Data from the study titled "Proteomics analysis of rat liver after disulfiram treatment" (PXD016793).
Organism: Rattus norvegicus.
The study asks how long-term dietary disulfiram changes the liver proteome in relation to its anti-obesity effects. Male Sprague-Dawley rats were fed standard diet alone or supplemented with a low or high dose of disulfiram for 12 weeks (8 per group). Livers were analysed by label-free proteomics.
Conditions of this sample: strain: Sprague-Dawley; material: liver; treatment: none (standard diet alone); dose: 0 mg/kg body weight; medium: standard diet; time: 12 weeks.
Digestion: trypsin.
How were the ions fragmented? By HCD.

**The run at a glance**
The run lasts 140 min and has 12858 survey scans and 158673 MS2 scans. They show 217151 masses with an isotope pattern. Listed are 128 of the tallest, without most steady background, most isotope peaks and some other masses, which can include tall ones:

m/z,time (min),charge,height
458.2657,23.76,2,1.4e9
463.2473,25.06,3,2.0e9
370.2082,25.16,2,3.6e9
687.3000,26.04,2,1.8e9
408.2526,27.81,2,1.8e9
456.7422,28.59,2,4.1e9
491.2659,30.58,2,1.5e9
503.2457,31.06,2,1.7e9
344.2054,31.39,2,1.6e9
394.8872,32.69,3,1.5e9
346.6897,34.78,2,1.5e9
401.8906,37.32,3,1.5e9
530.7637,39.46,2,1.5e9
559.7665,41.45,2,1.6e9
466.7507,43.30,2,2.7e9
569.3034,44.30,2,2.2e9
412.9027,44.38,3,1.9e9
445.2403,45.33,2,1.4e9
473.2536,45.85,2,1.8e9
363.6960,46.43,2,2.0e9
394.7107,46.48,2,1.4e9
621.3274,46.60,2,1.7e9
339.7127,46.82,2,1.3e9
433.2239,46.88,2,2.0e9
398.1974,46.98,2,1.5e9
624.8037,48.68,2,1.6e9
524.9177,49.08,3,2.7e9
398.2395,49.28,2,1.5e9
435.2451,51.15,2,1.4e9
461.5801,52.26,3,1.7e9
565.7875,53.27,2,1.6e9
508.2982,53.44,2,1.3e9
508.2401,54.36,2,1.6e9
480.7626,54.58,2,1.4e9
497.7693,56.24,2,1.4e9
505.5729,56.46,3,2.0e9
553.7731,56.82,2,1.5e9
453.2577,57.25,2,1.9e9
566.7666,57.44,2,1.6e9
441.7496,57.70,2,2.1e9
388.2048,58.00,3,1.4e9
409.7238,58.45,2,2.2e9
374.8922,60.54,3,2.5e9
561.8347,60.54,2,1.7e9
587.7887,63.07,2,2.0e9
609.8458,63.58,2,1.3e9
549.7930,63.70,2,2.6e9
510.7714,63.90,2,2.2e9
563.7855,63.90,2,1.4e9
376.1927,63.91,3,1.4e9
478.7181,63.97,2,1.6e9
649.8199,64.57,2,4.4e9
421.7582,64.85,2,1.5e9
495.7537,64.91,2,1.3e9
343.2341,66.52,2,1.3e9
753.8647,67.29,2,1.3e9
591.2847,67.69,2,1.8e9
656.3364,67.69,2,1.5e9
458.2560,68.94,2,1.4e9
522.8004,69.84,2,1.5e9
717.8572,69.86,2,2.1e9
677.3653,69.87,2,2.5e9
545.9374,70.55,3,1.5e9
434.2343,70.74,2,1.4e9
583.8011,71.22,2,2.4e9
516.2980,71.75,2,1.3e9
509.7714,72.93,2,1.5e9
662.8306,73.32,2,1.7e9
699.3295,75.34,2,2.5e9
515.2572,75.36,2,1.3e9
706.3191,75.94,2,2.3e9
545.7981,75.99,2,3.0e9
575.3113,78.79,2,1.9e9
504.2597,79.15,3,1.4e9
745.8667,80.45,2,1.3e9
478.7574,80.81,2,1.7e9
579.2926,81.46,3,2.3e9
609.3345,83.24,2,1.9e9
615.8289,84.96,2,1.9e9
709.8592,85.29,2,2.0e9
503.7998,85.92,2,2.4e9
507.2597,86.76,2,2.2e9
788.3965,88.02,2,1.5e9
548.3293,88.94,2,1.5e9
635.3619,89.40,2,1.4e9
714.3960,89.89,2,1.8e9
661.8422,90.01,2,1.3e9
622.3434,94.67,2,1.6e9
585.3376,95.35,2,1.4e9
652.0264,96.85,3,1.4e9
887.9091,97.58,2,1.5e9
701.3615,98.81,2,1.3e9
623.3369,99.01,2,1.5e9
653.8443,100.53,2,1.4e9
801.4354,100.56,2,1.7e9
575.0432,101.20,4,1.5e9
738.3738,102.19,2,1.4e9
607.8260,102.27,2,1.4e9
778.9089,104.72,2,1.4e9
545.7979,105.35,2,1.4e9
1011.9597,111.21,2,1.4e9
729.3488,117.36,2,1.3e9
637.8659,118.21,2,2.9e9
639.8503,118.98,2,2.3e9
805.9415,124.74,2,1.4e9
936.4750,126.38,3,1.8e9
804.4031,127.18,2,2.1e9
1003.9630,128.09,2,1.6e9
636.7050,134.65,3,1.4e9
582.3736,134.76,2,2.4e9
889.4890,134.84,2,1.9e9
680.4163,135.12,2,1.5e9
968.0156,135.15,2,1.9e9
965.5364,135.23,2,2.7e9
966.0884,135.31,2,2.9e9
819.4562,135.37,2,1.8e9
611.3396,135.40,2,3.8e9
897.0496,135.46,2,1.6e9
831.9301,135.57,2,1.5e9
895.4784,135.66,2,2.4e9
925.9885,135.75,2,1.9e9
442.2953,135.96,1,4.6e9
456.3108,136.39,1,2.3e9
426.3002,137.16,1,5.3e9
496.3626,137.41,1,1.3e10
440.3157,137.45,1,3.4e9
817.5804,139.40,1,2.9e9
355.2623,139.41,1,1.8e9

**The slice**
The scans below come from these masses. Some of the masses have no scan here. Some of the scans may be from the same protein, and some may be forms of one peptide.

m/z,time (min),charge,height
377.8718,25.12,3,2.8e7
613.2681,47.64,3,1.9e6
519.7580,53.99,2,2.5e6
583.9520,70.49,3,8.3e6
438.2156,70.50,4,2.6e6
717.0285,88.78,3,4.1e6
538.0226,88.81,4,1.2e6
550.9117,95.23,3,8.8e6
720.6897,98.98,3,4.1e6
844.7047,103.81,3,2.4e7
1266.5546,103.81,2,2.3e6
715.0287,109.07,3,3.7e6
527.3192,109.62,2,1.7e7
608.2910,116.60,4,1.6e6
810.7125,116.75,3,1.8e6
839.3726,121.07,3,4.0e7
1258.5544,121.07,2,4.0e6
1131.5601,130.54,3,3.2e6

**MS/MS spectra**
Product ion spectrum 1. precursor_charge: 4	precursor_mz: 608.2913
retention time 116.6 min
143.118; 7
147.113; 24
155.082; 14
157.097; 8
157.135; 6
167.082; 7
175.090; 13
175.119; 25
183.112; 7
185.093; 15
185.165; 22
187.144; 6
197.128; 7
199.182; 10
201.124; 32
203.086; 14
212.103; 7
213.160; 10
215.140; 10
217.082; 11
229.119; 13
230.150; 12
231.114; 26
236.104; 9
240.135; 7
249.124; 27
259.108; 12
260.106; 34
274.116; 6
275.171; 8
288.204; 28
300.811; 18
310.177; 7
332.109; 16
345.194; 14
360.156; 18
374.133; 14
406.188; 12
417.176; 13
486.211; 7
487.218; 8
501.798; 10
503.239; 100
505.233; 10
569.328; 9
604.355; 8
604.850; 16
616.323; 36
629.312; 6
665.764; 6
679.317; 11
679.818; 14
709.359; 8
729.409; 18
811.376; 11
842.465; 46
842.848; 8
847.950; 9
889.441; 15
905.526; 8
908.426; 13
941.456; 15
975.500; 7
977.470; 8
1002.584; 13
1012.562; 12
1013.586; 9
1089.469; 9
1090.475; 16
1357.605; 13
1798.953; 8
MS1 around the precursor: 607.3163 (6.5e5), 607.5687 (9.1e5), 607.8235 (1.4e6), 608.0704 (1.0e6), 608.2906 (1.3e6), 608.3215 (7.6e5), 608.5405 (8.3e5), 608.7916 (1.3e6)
ID: HKDTQVTMGPFDPSC[+57.0215]LLPAC[+57.0215]R - very likely, 90%
Interpreted peaks: 175.12 = y(1); 360.16 = int. PFD; 406.19 = y(3); 417.18 = int. GPFD; 486.21 = y(4)-NH3; 503.24 = y(4); 616.32 = y(5); 679.32 = b(12)++; 679.82 = b(12)++ isotope; 709.36 = b(6); 729.41 = y(6); 889.44 = y(7); 941.46 = b(8); 1357.61 = b(12)

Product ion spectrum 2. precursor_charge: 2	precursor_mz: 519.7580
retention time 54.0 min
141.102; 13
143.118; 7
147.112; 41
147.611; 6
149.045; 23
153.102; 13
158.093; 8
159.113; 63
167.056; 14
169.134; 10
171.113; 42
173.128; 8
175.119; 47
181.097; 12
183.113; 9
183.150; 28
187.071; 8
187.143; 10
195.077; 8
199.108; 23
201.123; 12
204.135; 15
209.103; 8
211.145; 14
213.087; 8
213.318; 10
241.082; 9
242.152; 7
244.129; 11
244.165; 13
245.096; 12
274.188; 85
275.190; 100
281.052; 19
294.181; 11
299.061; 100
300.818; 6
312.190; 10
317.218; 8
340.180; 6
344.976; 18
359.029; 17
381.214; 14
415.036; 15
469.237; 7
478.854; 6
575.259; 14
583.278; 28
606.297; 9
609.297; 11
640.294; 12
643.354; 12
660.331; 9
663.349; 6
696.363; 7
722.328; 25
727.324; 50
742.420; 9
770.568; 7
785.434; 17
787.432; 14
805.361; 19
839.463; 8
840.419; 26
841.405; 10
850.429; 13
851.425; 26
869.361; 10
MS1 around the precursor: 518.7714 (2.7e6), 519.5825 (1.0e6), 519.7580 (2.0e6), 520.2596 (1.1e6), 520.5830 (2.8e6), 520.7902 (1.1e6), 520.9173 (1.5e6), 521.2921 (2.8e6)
ID: TPLSGSDSFK - near certain, 99%
Interpreted peaks: 147.11 = y(1); 171.11 = a(2); 181.10 = b(2)-H2O; 199.11 = b(2); 294.18 = y(2); 312.19 = b(3); 381.21 = y(3); 469.24 = y(9)++; 583.28 = y(5); 640.29 = y(6); 727.32 = y(7); 840.42 = y(8)

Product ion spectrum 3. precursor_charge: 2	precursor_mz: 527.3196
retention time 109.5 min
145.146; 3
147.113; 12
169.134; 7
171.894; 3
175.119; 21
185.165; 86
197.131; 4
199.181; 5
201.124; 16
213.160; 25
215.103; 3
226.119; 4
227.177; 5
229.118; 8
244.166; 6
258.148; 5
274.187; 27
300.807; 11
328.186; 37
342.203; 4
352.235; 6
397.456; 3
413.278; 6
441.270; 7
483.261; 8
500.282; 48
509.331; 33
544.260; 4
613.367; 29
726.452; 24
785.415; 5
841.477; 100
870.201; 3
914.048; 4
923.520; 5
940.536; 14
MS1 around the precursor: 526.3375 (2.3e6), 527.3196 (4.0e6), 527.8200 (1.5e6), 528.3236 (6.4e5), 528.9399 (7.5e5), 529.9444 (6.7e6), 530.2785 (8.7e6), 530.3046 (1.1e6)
ID: LVDILPEVR - near certain, 99%
Interpreted peaks: 175.12 = y(1); 185.17 = a(2); 199.18 = int. IL-CO; 201.12 = int. DI-CO; 213.16 = b(2); 215.10 = int. VD; 227.18 = int. IL; 229.12 = int. DI; 274.19 = y(2); 328.19 = b(3); 342.20 = int. DIL; 413.28 = a(4); 441.27 = b(4); 483.26 = y(4)-NH3; 500.28 = y(4); 613.37 = y(5); 726.45 = y(6); 841.48 = y(7); 923.52 = y(8)-NH3; 940.54 = y(8)

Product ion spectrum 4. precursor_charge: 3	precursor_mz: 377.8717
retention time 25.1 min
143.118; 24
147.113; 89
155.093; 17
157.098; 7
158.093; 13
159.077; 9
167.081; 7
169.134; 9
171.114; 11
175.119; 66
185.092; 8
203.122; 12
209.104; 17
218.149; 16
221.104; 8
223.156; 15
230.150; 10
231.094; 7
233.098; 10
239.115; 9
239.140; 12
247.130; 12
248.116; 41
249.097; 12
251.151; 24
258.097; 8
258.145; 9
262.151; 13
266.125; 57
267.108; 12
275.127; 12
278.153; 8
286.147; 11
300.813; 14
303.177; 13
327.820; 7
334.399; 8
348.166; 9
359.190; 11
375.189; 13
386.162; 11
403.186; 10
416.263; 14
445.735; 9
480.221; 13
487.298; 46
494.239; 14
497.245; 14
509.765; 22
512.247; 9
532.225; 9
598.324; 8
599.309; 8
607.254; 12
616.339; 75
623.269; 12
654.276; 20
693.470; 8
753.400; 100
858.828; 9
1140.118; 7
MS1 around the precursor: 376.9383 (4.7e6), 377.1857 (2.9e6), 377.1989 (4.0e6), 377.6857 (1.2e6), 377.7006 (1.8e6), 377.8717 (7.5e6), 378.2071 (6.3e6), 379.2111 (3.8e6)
ID: LGAHHEALQR - near certain, 99%
Interpreted peaks: 143.12 = a(2); 158.09 = y(1)-NH3; 171.11 = b(2); 175.12 = y(1); 266.13 = int. GAH; 286.15 = y(2)-NH3; 303.18 = y(2); 403.19 = int. GAHH; 416.26 = y(3); 445.74 = y(7)++; 487.30 = y(4); 509.77 = y(9)++; 598.32 = y(5)-H2O; 599.31 = y(5)-NH3; 616.34 = y(5); 753.40 = y(6)

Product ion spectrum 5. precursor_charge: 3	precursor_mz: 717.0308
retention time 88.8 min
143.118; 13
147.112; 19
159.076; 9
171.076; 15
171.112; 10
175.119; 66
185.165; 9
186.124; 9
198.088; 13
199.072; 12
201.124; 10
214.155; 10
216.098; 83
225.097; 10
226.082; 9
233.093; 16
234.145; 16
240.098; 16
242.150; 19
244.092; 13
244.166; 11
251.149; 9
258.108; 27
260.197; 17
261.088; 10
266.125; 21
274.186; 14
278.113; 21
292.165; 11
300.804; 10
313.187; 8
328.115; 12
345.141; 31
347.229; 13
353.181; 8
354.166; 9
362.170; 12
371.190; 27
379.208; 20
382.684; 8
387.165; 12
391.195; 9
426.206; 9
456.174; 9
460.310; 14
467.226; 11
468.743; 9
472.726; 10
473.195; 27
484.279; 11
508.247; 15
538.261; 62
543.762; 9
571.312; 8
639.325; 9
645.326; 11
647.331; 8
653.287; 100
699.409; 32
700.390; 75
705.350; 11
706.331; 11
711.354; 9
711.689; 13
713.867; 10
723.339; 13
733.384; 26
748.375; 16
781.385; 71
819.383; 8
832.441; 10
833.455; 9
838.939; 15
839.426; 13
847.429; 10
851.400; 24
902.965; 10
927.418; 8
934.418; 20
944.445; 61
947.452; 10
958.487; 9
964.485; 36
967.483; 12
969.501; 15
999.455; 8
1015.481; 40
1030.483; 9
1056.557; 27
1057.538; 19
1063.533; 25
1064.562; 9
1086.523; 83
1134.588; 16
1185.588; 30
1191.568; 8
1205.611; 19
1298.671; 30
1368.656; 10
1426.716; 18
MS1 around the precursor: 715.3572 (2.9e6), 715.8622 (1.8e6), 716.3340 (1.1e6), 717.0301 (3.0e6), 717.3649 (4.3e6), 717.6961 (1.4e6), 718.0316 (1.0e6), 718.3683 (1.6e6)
ID: TNEQIHQLVAAYKDAYER - near certain, 99%
Interpreted peaks: 143.12 = int. VA-CO; 171.11 = int. VA; 175.12 = y(1); 198.09 = b(2)-H2O; 199.07 = b(2)-NH3; 214.16 = int. QI-CO; 216.10 = b(2); 226.08 = int. NE-H2O; 240.10 = int. EQ-H2O; 242.15 = int. QI; 244.09 = int. NE; 251.15 = int. IH; 258.11 = int. EQ; 266.13 = int. HQ; 292.17 = int. YK; 328.12 = b(3)-NH3; 345.14 = b(3); 353.18 = int. EQI-H2O; 362.17 = b(6)++; 371.19 = int. EQI; 379.21 = int. QIH; 382.68 = y(6)-NH3++; 391.20 = y(6)++; 426.21 = b(7)++; 456.17 = b(4)-NH3; 467.23 = y(3); 472.73 = y(7)++; 473.20 = b(4); 508.25 = y(8)++; 538.26 = y(4); 543.76 = y(9)++; 645.33 = y(16)+++; 653.29 = y(5); 705.35 = y(12)-NH3++; 711.35 = p-NH3+++; 711.69 = p-NH3+++ isotope; 713.87 = y(12)++; 723.34 = b(6); 781.39 = y(6); 838.94 = y(14)++; 851.40 = b(7); 902.97 = y(15)++; 927.42 = y(7)-NH3; 944.45 = y(7); 947.45 = b(8)-NH3; 958.49 = y(16)-H2O++; 964.49 = b(8); 967.48 = y(16)++; 1015.48 = y(8); 1063.53 = b(9); 1086.52 = y(9); 1134.59 = b(10); 1185.59 = y(10); 1205.61 = b(11); 1298.67 = y(11); 1426.72 = y(12)

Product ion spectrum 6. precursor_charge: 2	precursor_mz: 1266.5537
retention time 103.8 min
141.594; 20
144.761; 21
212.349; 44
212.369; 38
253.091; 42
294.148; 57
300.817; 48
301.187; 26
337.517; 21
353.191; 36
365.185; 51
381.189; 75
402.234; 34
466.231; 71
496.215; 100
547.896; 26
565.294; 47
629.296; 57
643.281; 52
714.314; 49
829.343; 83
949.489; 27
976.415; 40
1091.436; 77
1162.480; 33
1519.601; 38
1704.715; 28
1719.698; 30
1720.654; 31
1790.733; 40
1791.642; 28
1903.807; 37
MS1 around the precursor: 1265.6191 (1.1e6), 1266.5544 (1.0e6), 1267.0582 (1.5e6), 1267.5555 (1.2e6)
ID: GSVHDFADFDANQDAEALYTAM[+15.9949]K - near certain, 99%
Interpreted peaks: 253.09 = int. HD; 294.15 = y(2); 301.19 = y(3)-CH4SO; 353.19 = a(4); 365.19 = y(3); 381.19 = b(4); 402.23 = y(4)-CH4SO; 466.23 = y(4); 496.22 = b(5); 565.29 = y(5)-CH4SO; 629.30 = y(5); 643.28 = b(6); 714.31 = b(7); 829.34 = b(8); 976.42 = b(9); 1091.44 = b(10); 1162.48 = b(11); 1519.60 = b(14); 1719.70 = b(16); 1790.73 = b(17); 1903.81 = b(18)

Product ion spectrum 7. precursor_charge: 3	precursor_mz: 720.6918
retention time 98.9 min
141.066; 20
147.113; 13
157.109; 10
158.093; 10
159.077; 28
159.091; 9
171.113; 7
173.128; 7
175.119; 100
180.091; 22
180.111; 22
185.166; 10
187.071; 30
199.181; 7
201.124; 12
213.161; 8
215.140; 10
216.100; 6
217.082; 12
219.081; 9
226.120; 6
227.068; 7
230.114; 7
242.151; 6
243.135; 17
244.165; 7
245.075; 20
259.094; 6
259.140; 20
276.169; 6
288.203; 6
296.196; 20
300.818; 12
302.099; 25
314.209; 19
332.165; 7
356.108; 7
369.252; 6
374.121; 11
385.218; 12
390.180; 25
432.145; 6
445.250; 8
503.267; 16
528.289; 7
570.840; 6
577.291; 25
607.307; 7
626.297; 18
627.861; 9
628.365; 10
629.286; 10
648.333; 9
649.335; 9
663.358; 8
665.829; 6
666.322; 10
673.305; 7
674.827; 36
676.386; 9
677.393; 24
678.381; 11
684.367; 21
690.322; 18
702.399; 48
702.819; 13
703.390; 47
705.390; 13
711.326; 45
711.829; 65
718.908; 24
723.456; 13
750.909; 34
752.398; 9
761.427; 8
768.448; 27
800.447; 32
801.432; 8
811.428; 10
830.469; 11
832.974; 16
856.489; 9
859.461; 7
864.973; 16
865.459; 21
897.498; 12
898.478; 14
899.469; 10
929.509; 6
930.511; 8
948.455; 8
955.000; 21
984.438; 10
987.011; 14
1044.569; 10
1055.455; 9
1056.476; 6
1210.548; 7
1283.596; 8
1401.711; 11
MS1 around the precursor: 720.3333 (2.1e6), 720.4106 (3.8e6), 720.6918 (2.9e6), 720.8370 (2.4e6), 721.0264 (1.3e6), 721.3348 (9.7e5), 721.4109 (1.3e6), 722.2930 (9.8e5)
ID: GEDEEVM[+15.9949]VNNFRPLQPLR picked at isotope +1 - near certain, 99%
Interpreted peaks: 157.11 = y(1)-H2O; 158.09 = y(1)-NH3; 159.08 = a(2); 175.12 = y(1); 187.07 = b(2); 288.20 = y(2); 302.10 = b(3); 356.11 = int. EDE-H2O; 374.12 = int. EDE; 570.84 = y(9)++; 627.86 = y(10)++; 628.37 = y(10)++ isotope; 677.39 = y(11)++; 718.91 = y(12)-CH4SO++; 723.46 = y(6); 750.91 = y(12)++; 768.45 = y(13)-CH4SO++; 800.45 = y(13)++; 832.97 = y(14)-CH4SO++; 864.97 = y(14)++; 955.00 = y(16)-CH4SO++; 987.01 = y(16)++

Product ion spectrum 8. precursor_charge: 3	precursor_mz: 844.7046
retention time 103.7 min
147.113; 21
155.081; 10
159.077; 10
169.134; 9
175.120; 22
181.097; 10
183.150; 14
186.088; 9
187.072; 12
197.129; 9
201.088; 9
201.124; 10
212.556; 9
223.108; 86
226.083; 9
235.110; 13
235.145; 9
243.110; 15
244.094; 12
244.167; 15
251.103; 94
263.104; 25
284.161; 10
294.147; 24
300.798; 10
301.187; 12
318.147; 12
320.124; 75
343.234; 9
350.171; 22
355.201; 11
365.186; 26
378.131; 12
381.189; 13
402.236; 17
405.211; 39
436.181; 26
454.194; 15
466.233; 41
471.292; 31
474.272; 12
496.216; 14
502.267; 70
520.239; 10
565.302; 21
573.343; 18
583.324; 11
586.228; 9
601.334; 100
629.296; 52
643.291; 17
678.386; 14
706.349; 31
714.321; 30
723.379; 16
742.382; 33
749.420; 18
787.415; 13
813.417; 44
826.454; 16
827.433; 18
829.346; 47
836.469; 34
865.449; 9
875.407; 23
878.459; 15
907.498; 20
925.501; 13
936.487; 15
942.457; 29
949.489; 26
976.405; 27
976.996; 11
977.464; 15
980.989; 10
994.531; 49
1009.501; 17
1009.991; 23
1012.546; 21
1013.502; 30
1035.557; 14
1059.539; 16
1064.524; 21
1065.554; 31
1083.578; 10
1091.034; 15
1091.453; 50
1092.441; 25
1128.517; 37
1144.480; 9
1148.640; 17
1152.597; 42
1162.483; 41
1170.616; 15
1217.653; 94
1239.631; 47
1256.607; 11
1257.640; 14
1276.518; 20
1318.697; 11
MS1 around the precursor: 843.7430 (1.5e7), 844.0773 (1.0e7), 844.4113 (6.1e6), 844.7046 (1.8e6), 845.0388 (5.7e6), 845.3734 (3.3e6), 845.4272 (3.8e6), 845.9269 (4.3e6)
Same neutral mass as scan 6, at another charge and at about the same time. Recurring here: scan 6's b(8), b(9), b(10), b(11), y(2), y(3), y(4) and y(5).
ID: GSVHDFADFDANQDAEALYTAM[+15.9949]K - near certain, 99%
Interpreted peaks: 147.11 = y(1); 294.15 = y(2); 301.19 = y(3)-CH4SO; 365.19 = y(3); 378.13 = int. DFD; 381.19 = b(4); 402.24 = y(4)-CH4SO; 466.23 = y(4); 496.22 = b(5); 565.30 = y(5)-CH4SO; 629.30 = y(5); 643.29 = b(6); 678.39 = y(6)-CH4SO; 714.32 = b(7); 742.38 = y(6); 749.42 = y(7)-CH4SO; 813.42 = y(7); 829.35 = b(8); 878.46 = y(8)-CH4SO; 942.46 = y(8); 976.41 = b(9); 1013.50 = y(9); 1064.52 = y(10)-CH4SO; 1091.45 = b(10); 1128.52 = y(10); 1144.48 = b(11)-H2O; 1162.48 = b(11); 1276.52 = b(12)

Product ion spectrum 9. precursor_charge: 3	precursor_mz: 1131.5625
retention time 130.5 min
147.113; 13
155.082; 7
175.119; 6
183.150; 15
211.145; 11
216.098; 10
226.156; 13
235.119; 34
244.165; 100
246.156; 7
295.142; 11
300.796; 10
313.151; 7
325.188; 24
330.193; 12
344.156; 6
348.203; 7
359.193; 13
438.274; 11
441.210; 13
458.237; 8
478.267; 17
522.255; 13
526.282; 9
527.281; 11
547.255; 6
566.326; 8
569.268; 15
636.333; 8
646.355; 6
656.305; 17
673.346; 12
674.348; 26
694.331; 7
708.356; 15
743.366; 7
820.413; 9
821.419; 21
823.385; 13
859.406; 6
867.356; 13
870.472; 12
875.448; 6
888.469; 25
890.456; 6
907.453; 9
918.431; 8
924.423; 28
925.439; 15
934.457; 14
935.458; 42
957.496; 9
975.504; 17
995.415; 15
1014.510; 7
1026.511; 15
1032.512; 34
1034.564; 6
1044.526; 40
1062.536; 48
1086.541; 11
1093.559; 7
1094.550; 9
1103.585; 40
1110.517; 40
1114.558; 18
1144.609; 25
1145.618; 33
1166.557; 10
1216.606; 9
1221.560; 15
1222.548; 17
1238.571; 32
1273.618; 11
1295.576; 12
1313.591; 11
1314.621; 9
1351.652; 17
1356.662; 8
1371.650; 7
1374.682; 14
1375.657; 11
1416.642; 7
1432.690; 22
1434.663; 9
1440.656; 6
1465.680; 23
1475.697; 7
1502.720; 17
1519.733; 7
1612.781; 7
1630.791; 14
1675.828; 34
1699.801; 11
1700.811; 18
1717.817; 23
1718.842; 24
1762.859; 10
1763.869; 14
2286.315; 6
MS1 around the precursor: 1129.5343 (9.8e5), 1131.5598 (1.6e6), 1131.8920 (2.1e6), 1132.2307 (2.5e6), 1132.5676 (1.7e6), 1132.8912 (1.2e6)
ID: HPLWTGPVSSPGGTQQSPINIQWTDSVYDPK - near certain, 99%
Interpreted peaks: 147.11 = y(1); 155.08 = int. GP; 183.15 = int. PL-CO; 211.15 = int. PL; 216.10 = int. QS; 226.16 = y(2)-H2O; 235.12 = b(2); 244.17 = y(2); 295.14 = int. QSP-H2O; 313.15 = int. QSP; 325.19 = int. PIN; 330.19 = b(3)-H2O; 344.16 = int. QQS; 348.20 = b(3); 359.19 = y(3); 441.21 = int. QQSP; 458.24 = int. LWTG; 522.26 = y(4); 566.33 = int. PINIQ; 569.27 = int. PGGTQQ; 674.35 = b(6)-H2O; 708.36 = y(6); 743.37 = b(15)-NH3++; 823.39 = y(7); 859.41 = b(17)++; 870.47 = b(8)-H2O; 888.47 = b(8); 924.42 = y(8); 957.50 = b(9)-H2O; 975.50 = b(9); 1044.53 = b(10)-H2O; 1062.54 = b(10); 1110.52 = y(9); 1216.61 = b(12); 1221.56 = y(10)-NH3; 1238.57 = y(10); 1273.62 = b(13); 1351.65 = y(11); 1356.66 = b(14)-H2O; 1374.68 = b(14); 1465.68 = y(12); 1502.72 = b(15); 1612.78 = b(16)-H2O; 1630.79 = b(16); 1675.83 = y(14); 1699.80 = b(17)-H2O; 1700.81 = b(17)-NH3; 1717.82 = b(17); 1762.86 = y(15); 1763.87 = y(15) isotope

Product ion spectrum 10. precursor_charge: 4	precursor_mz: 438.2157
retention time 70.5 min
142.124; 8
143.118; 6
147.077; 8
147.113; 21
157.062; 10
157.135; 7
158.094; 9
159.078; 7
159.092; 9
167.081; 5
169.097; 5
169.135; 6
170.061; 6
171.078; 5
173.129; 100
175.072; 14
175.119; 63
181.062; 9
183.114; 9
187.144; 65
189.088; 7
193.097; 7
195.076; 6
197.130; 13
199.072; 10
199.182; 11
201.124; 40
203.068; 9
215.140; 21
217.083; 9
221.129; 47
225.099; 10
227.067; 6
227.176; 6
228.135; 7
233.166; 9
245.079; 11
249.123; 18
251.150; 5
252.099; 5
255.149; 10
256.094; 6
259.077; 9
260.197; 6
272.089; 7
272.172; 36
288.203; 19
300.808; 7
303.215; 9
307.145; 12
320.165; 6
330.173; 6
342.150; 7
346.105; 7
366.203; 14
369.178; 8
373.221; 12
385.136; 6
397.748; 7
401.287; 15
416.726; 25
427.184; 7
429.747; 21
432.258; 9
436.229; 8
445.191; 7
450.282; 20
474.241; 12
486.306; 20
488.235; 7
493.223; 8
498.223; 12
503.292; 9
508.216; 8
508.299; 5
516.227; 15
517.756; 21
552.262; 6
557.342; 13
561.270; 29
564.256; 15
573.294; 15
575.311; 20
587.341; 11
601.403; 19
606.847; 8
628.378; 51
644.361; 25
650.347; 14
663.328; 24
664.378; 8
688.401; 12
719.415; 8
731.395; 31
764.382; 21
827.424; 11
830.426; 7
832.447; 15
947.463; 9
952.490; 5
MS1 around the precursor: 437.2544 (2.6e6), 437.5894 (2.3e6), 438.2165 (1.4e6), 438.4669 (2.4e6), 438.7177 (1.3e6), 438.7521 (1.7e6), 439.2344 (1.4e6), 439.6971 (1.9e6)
ID: SLEDALSSDTSGHFKR - near certain, 99%
Interpreted peaks: 158.09 = y(1)-NH3; 173.13 = a(2); 175.12 = y(1); 183.11 = b(2)-H2O; 201.12 = b(2); 303.22 = y(2); 366.20 = y(6)++; 416.73 = y(7)++; 427.18 = b(4)-H2O; 445.19 = b(4); 450.28 = y(3); 474.24 = y(8)++; 488.24 = a(5); 498.22 = b(5)-H2O; 516.23 = b(5); 517.76 = y(9)++; 552.26 = y(10)-H2O++; 561.27 = y(10)++; 587.34 = y(4); 644.36 = y(5); 731.40 = y(6); 832.45 = y(7); 947.46 = y(8)

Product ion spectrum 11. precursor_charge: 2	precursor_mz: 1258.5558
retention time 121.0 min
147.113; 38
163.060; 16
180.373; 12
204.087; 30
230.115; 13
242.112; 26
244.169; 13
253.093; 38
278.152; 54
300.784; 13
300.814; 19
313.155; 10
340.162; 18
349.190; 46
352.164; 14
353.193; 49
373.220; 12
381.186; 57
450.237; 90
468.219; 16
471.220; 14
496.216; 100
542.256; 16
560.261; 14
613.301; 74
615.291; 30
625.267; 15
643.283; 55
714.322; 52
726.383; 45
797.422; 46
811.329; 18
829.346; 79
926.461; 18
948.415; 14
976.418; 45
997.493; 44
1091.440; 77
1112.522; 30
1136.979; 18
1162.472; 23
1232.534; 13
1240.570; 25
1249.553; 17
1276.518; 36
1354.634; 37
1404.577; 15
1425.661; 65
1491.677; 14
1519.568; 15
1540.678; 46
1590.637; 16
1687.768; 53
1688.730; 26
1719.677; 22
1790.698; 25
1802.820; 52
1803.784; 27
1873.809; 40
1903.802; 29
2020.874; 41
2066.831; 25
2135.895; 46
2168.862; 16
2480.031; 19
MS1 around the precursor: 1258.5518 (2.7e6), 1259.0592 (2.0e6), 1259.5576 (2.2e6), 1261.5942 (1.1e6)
Against scan 8, the neutral mass is about 15.99 Da lighter. The peaks in common include that scan's b(6), b(7), b(8), b(9), b(10), b(11), b(12) and y(1). Moved by the same mass: that scan's y(2) to 278.15, y(3) to 349.19, y(4) to 450.24, y(5) to 613.30, y(6) to 726.38.
ID: GSVHDFADFDANQDAEALYTAMK - near certain, 99%
Interpreted peaks: 147.11 = y(1); 253.09 = int. HD; 278.15 = y(2); 349.19 = y(3); 353.19 = a(4); 381.19 = b(4); 450.24 = y(4); 468.22 = a(5); 496.22 = b(5); 613.30 = y(5); 615.29 = a(6); 625.27 = b(6)-H2O; 643.28 = b(6); 714.32 = b(7); 726.38 = y(6); 797.42 = y(7); 811.33 = b(8)-H2O; 829.35 = b(8); 926.46 = y(8); 948.42 = a(9); 976.42 = b(9); 997.49 = y(9); 1091.44 = b(10); 1112.52 = y(10); 1136.98 = y(20)++; 1162.47 = b(11); 1240.57 = y(11); 1249.55 = p-H2O++; 1276.52 = b(12); 1354.63 = y(12); 1404.58 = b(13); 1425.66 = y(13); 1540.68 = y(14); 1590.64 = b(15); 1687.77 = y(15); 1719.68 = b(16); 1790.70 = b(17); 1873.81 = y(17); 1903.80 = b(18); 2020.87 = y(18); 2135.90 = y(19)

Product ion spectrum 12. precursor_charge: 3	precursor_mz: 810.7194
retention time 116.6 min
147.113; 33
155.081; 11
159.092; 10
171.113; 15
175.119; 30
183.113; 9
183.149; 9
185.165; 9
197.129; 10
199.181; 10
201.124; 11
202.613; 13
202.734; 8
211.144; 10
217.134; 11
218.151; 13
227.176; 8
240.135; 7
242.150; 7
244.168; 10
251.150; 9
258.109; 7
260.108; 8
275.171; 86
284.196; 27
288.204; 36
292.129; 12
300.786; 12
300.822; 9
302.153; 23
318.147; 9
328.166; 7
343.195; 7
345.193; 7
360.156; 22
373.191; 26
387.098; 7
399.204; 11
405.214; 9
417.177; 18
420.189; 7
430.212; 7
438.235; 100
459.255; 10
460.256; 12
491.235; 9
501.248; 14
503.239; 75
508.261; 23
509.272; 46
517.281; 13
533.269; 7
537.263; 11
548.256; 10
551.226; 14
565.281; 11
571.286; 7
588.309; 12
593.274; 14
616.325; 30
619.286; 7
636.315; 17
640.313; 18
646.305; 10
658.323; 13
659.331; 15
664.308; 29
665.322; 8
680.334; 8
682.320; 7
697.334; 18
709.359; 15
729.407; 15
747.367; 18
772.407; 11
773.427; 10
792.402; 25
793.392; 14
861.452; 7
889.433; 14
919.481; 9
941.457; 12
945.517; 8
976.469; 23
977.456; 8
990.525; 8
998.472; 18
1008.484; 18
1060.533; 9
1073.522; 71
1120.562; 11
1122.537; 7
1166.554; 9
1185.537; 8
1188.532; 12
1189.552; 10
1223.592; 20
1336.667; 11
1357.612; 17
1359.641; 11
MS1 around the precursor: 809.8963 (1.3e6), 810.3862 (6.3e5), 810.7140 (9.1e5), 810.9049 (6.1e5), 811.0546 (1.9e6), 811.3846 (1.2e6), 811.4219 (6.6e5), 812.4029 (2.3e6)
The same neutral mass as scan 1, in a different charge state and at about the same time. Shared peaks include that scan's b(6), b(8), b(12), y(1), y(4), y(5), y(6) and y(7).
ID: HKDTQVTMGPFDPSC[+57.0215]LLPAC[+57.0215]R - near certain, 99%
Interpreted peaks: 175.12 = y(1); 360.16 = int. PFD; 417.18 = int. GPFD; 491.24 = b(9)-NH3++; 503.24 = y(4); 537.26 = y(9)++; 548.26 = b(10)++; 571.29 = int. PSC[+57.0215]LL; 593.27 = b(5)-NH3; 616.33 = y(5); 709.36 = b(6); 729.41 = y(6); 792.40 = b(7)-H2O; 793.39 = b(7)-NH3; 889.43 = y(7); 941.46 = b(8); 976.47 = y(8); 998.47 = b(9); 1073.52 = y(9); 1188.53 = y(10); 1357.61 = b(12)

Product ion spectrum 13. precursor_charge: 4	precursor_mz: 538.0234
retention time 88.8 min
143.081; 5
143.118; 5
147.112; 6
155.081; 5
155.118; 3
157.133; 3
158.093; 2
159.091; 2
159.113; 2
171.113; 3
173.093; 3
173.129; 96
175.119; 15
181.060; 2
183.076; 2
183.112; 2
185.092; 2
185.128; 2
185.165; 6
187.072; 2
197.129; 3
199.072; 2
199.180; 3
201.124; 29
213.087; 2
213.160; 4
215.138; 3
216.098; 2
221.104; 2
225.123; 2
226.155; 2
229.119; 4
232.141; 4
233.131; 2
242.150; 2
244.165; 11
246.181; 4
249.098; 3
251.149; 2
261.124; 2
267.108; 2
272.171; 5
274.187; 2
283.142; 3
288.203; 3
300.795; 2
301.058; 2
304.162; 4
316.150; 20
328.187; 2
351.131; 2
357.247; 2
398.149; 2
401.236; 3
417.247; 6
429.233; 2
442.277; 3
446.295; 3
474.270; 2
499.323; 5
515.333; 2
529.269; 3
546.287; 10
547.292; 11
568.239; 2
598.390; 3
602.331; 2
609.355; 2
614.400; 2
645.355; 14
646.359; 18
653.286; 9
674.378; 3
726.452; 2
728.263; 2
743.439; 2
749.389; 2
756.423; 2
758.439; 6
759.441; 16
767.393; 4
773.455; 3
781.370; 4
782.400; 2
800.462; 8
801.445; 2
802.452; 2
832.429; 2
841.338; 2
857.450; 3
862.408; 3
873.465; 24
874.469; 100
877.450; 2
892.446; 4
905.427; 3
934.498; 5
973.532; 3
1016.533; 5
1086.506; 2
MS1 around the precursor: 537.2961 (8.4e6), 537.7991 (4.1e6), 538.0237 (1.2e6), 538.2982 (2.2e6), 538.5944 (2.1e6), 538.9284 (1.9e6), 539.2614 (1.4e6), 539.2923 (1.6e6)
Same neutral mass as scan 5, in a different charge state and at about the same time. The peaks in common include scan 5's b(2), y(1), y(5), y(6) and y(9).
ID: TNEQIHQLVAAYKDAYER - very likely, 90%
Interpreted peaks: 158.09 = y(1)-NH3; 175.12 = y(1); 199.07 = b(2)-NH3; 216.10 = b(2); 261.12 = y(4)-NH3++; 304.16 = y(2); 653.29 = y(5); 781.37 = y(6); 782.40 = y(13)++; 1086.51 = y(9)
Likely interfering peptide: TVDLVELER/2 at m/z 537.30, with 201.12 = b(2); 316.15 = b(3); 417.25 = y(3); 429.23 = b(4); 546.29 = y(4); 645.36 = y(5); 758.44 = y(6); 873.47 = y(7)

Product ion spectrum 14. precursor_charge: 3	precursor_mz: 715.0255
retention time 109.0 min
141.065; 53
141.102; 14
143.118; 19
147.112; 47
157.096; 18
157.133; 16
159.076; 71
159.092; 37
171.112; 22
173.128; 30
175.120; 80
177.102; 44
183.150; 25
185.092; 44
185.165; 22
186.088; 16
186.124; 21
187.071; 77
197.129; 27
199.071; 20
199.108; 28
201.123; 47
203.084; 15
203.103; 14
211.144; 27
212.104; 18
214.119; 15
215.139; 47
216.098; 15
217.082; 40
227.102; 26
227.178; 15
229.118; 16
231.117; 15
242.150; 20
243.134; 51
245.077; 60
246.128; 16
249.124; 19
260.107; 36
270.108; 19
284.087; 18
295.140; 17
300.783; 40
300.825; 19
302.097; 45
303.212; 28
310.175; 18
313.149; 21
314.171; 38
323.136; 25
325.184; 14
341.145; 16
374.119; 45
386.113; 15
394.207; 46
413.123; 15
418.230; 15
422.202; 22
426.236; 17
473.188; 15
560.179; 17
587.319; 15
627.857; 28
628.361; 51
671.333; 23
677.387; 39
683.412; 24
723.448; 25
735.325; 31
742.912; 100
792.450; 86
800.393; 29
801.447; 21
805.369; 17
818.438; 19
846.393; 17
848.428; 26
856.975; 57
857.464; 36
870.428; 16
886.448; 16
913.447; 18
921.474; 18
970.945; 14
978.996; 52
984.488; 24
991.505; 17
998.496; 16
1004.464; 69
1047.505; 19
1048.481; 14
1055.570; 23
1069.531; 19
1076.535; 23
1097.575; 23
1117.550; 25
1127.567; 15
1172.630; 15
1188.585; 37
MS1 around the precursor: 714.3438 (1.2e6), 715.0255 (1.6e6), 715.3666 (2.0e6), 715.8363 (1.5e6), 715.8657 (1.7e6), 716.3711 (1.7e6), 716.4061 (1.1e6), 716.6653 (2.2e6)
ID: GEDEEVMVNNFRPLQPLR - near certain, 99%
Interpreted peaks: 159.08 = a(2); 175.12 = y(1); 187.07 = b(2); 284.09 = b(3)-H2O; 302.10 = b(3); 374.12 = int. EDE; 413.12 = b(4)-H2O; 473.19 = int. DEEV; 560.18 = b(5); 627.86 = y(10)++; 677.39 = y(11)++; 723.45 = y(6); 742.91 = y(12)++; 792.45 = y(13)++; 856.98 = y(14)++; 921.47 = y(15)++; 979.00 = y(16)++

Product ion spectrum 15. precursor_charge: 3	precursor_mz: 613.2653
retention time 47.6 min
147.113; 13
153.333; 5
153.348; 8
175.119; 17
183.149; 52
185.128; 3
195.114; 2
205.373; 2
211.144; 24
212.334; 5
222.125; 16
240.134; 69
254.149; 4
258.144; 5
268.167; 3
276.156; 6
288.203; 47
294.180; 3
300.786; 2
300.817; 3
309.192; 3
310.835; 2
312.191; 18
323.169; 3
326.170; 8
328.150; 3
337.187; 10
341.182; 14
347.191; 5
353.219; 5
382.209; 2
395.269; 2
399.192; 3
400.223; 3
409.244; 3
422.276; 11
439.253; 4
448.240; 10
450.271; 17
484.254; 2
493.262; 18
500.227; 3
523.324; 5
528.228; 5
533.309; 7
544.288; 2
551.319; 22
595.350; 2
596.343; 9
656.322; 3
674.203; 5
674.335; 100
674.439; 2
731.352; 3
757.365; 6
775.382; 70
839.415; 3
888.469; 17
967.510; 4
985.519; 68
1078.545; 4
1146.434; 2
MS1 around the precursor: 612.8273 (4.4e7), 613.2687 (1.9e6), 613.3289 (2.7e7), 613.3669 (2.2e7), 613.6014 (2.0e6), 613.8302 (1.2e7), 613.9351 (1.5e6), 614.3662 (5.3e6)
ID: no reliable match

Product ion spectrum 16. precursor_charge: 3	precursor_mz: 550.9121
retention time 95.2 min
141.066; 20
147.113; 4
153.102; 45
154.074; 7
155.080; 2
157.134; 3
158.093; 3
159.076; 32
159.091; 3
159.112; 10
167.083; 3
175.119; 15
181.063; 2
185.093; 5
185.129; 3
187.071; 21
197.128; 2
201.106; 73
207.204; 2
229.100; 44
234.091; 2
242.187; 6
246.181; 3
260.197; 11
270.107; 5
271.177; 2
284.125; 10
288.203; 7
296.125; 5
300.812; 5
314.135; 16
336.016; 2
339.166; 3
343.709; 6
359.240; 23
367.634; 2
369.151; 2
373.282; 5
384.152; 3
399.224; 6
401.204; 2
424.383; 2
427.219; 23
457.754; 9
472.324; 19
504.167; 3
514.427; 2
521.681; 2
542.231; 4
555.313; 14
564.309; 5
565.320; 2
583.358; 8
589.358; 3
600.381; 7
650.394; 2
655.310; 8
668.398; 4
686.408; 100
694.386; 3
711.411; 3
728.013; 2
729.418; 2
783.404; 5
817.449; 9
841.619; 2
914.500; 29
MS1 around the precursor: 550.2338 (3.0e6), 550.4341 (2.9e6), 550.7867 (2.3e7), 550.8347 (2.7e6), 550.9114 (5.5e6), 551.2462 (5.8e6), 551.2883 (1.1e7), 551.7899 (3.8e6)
ID: unknown

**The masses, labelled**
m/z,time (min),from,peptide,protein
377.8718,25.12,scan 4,LGAHHEALQR,Ca5a
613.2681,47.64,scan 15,unlabelled,-
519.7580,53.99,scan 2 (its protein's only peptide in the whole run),TPLSGSDSFK,Scaf11 (rests on one peptide)
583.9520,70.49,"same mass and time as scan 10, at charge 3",SLEDALSSDTSGHFKR,Anxa6
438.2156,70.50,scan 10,SLEDALSSDTSGHFKR,Anxa6
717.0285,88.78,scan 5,TNEQIHQLVAAYKDAYER,Anxa6
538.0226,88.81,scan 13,TNEQIHQLVAAYKDAYER,Anxa6
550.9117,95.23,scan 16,unlabelled,-
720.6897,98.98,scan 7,GEDEEVM[+15.9949]VNNFRPLQPLR picked at isotope +1,Ca5a
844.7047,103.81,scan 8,GSVHDFADFDANQDAEALYTAM[+15.9949]K,Anxa6
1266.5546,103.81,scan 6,GSVHDFADFDANQDAEALYTAM[+15.9949]K,Anxa6
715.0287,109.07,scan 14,GEDEEVMVNNFRPLQPLR,Ca5a
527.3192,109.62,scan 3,LVDILPEVR,Ca5a
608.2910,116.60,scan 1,HKDTQVTMGPFDPSC[+57.0215]LLPAC[+57.0215]R,Ca5a
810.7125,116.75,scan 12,HKDTQVTMGPFDPSC[+57.0215]LLPAC[+57.0215]R,Ca5a
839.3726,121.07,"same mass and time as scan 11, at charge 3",GSVHDFADFDANQDAEALYTAMK,Anxa6
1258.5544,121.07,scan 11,GSVHDFADFDANQDAEALYTAMK,Anxa6
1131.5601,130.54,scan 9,HPLWTGPVSSPGGTQQSPINIQWTDSVYDPK,Ca5a

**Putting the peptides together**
- Scans 1, 3, 4, 7, 9, 12 and 14: 5 peptides of Carbonic anhydrase 5A, mitochondrial (Ca5a, P43165). These scans cover residues 48-78, 185-224 and 270-287 of its 304 residues.
- Scans 5, 6, 8, 10, 11 and 13: 3 peptides of Annexin A6 (Anxa6, P48037). These scans cover residues 12-34, 123-140 and 484-499 of its 673 residues.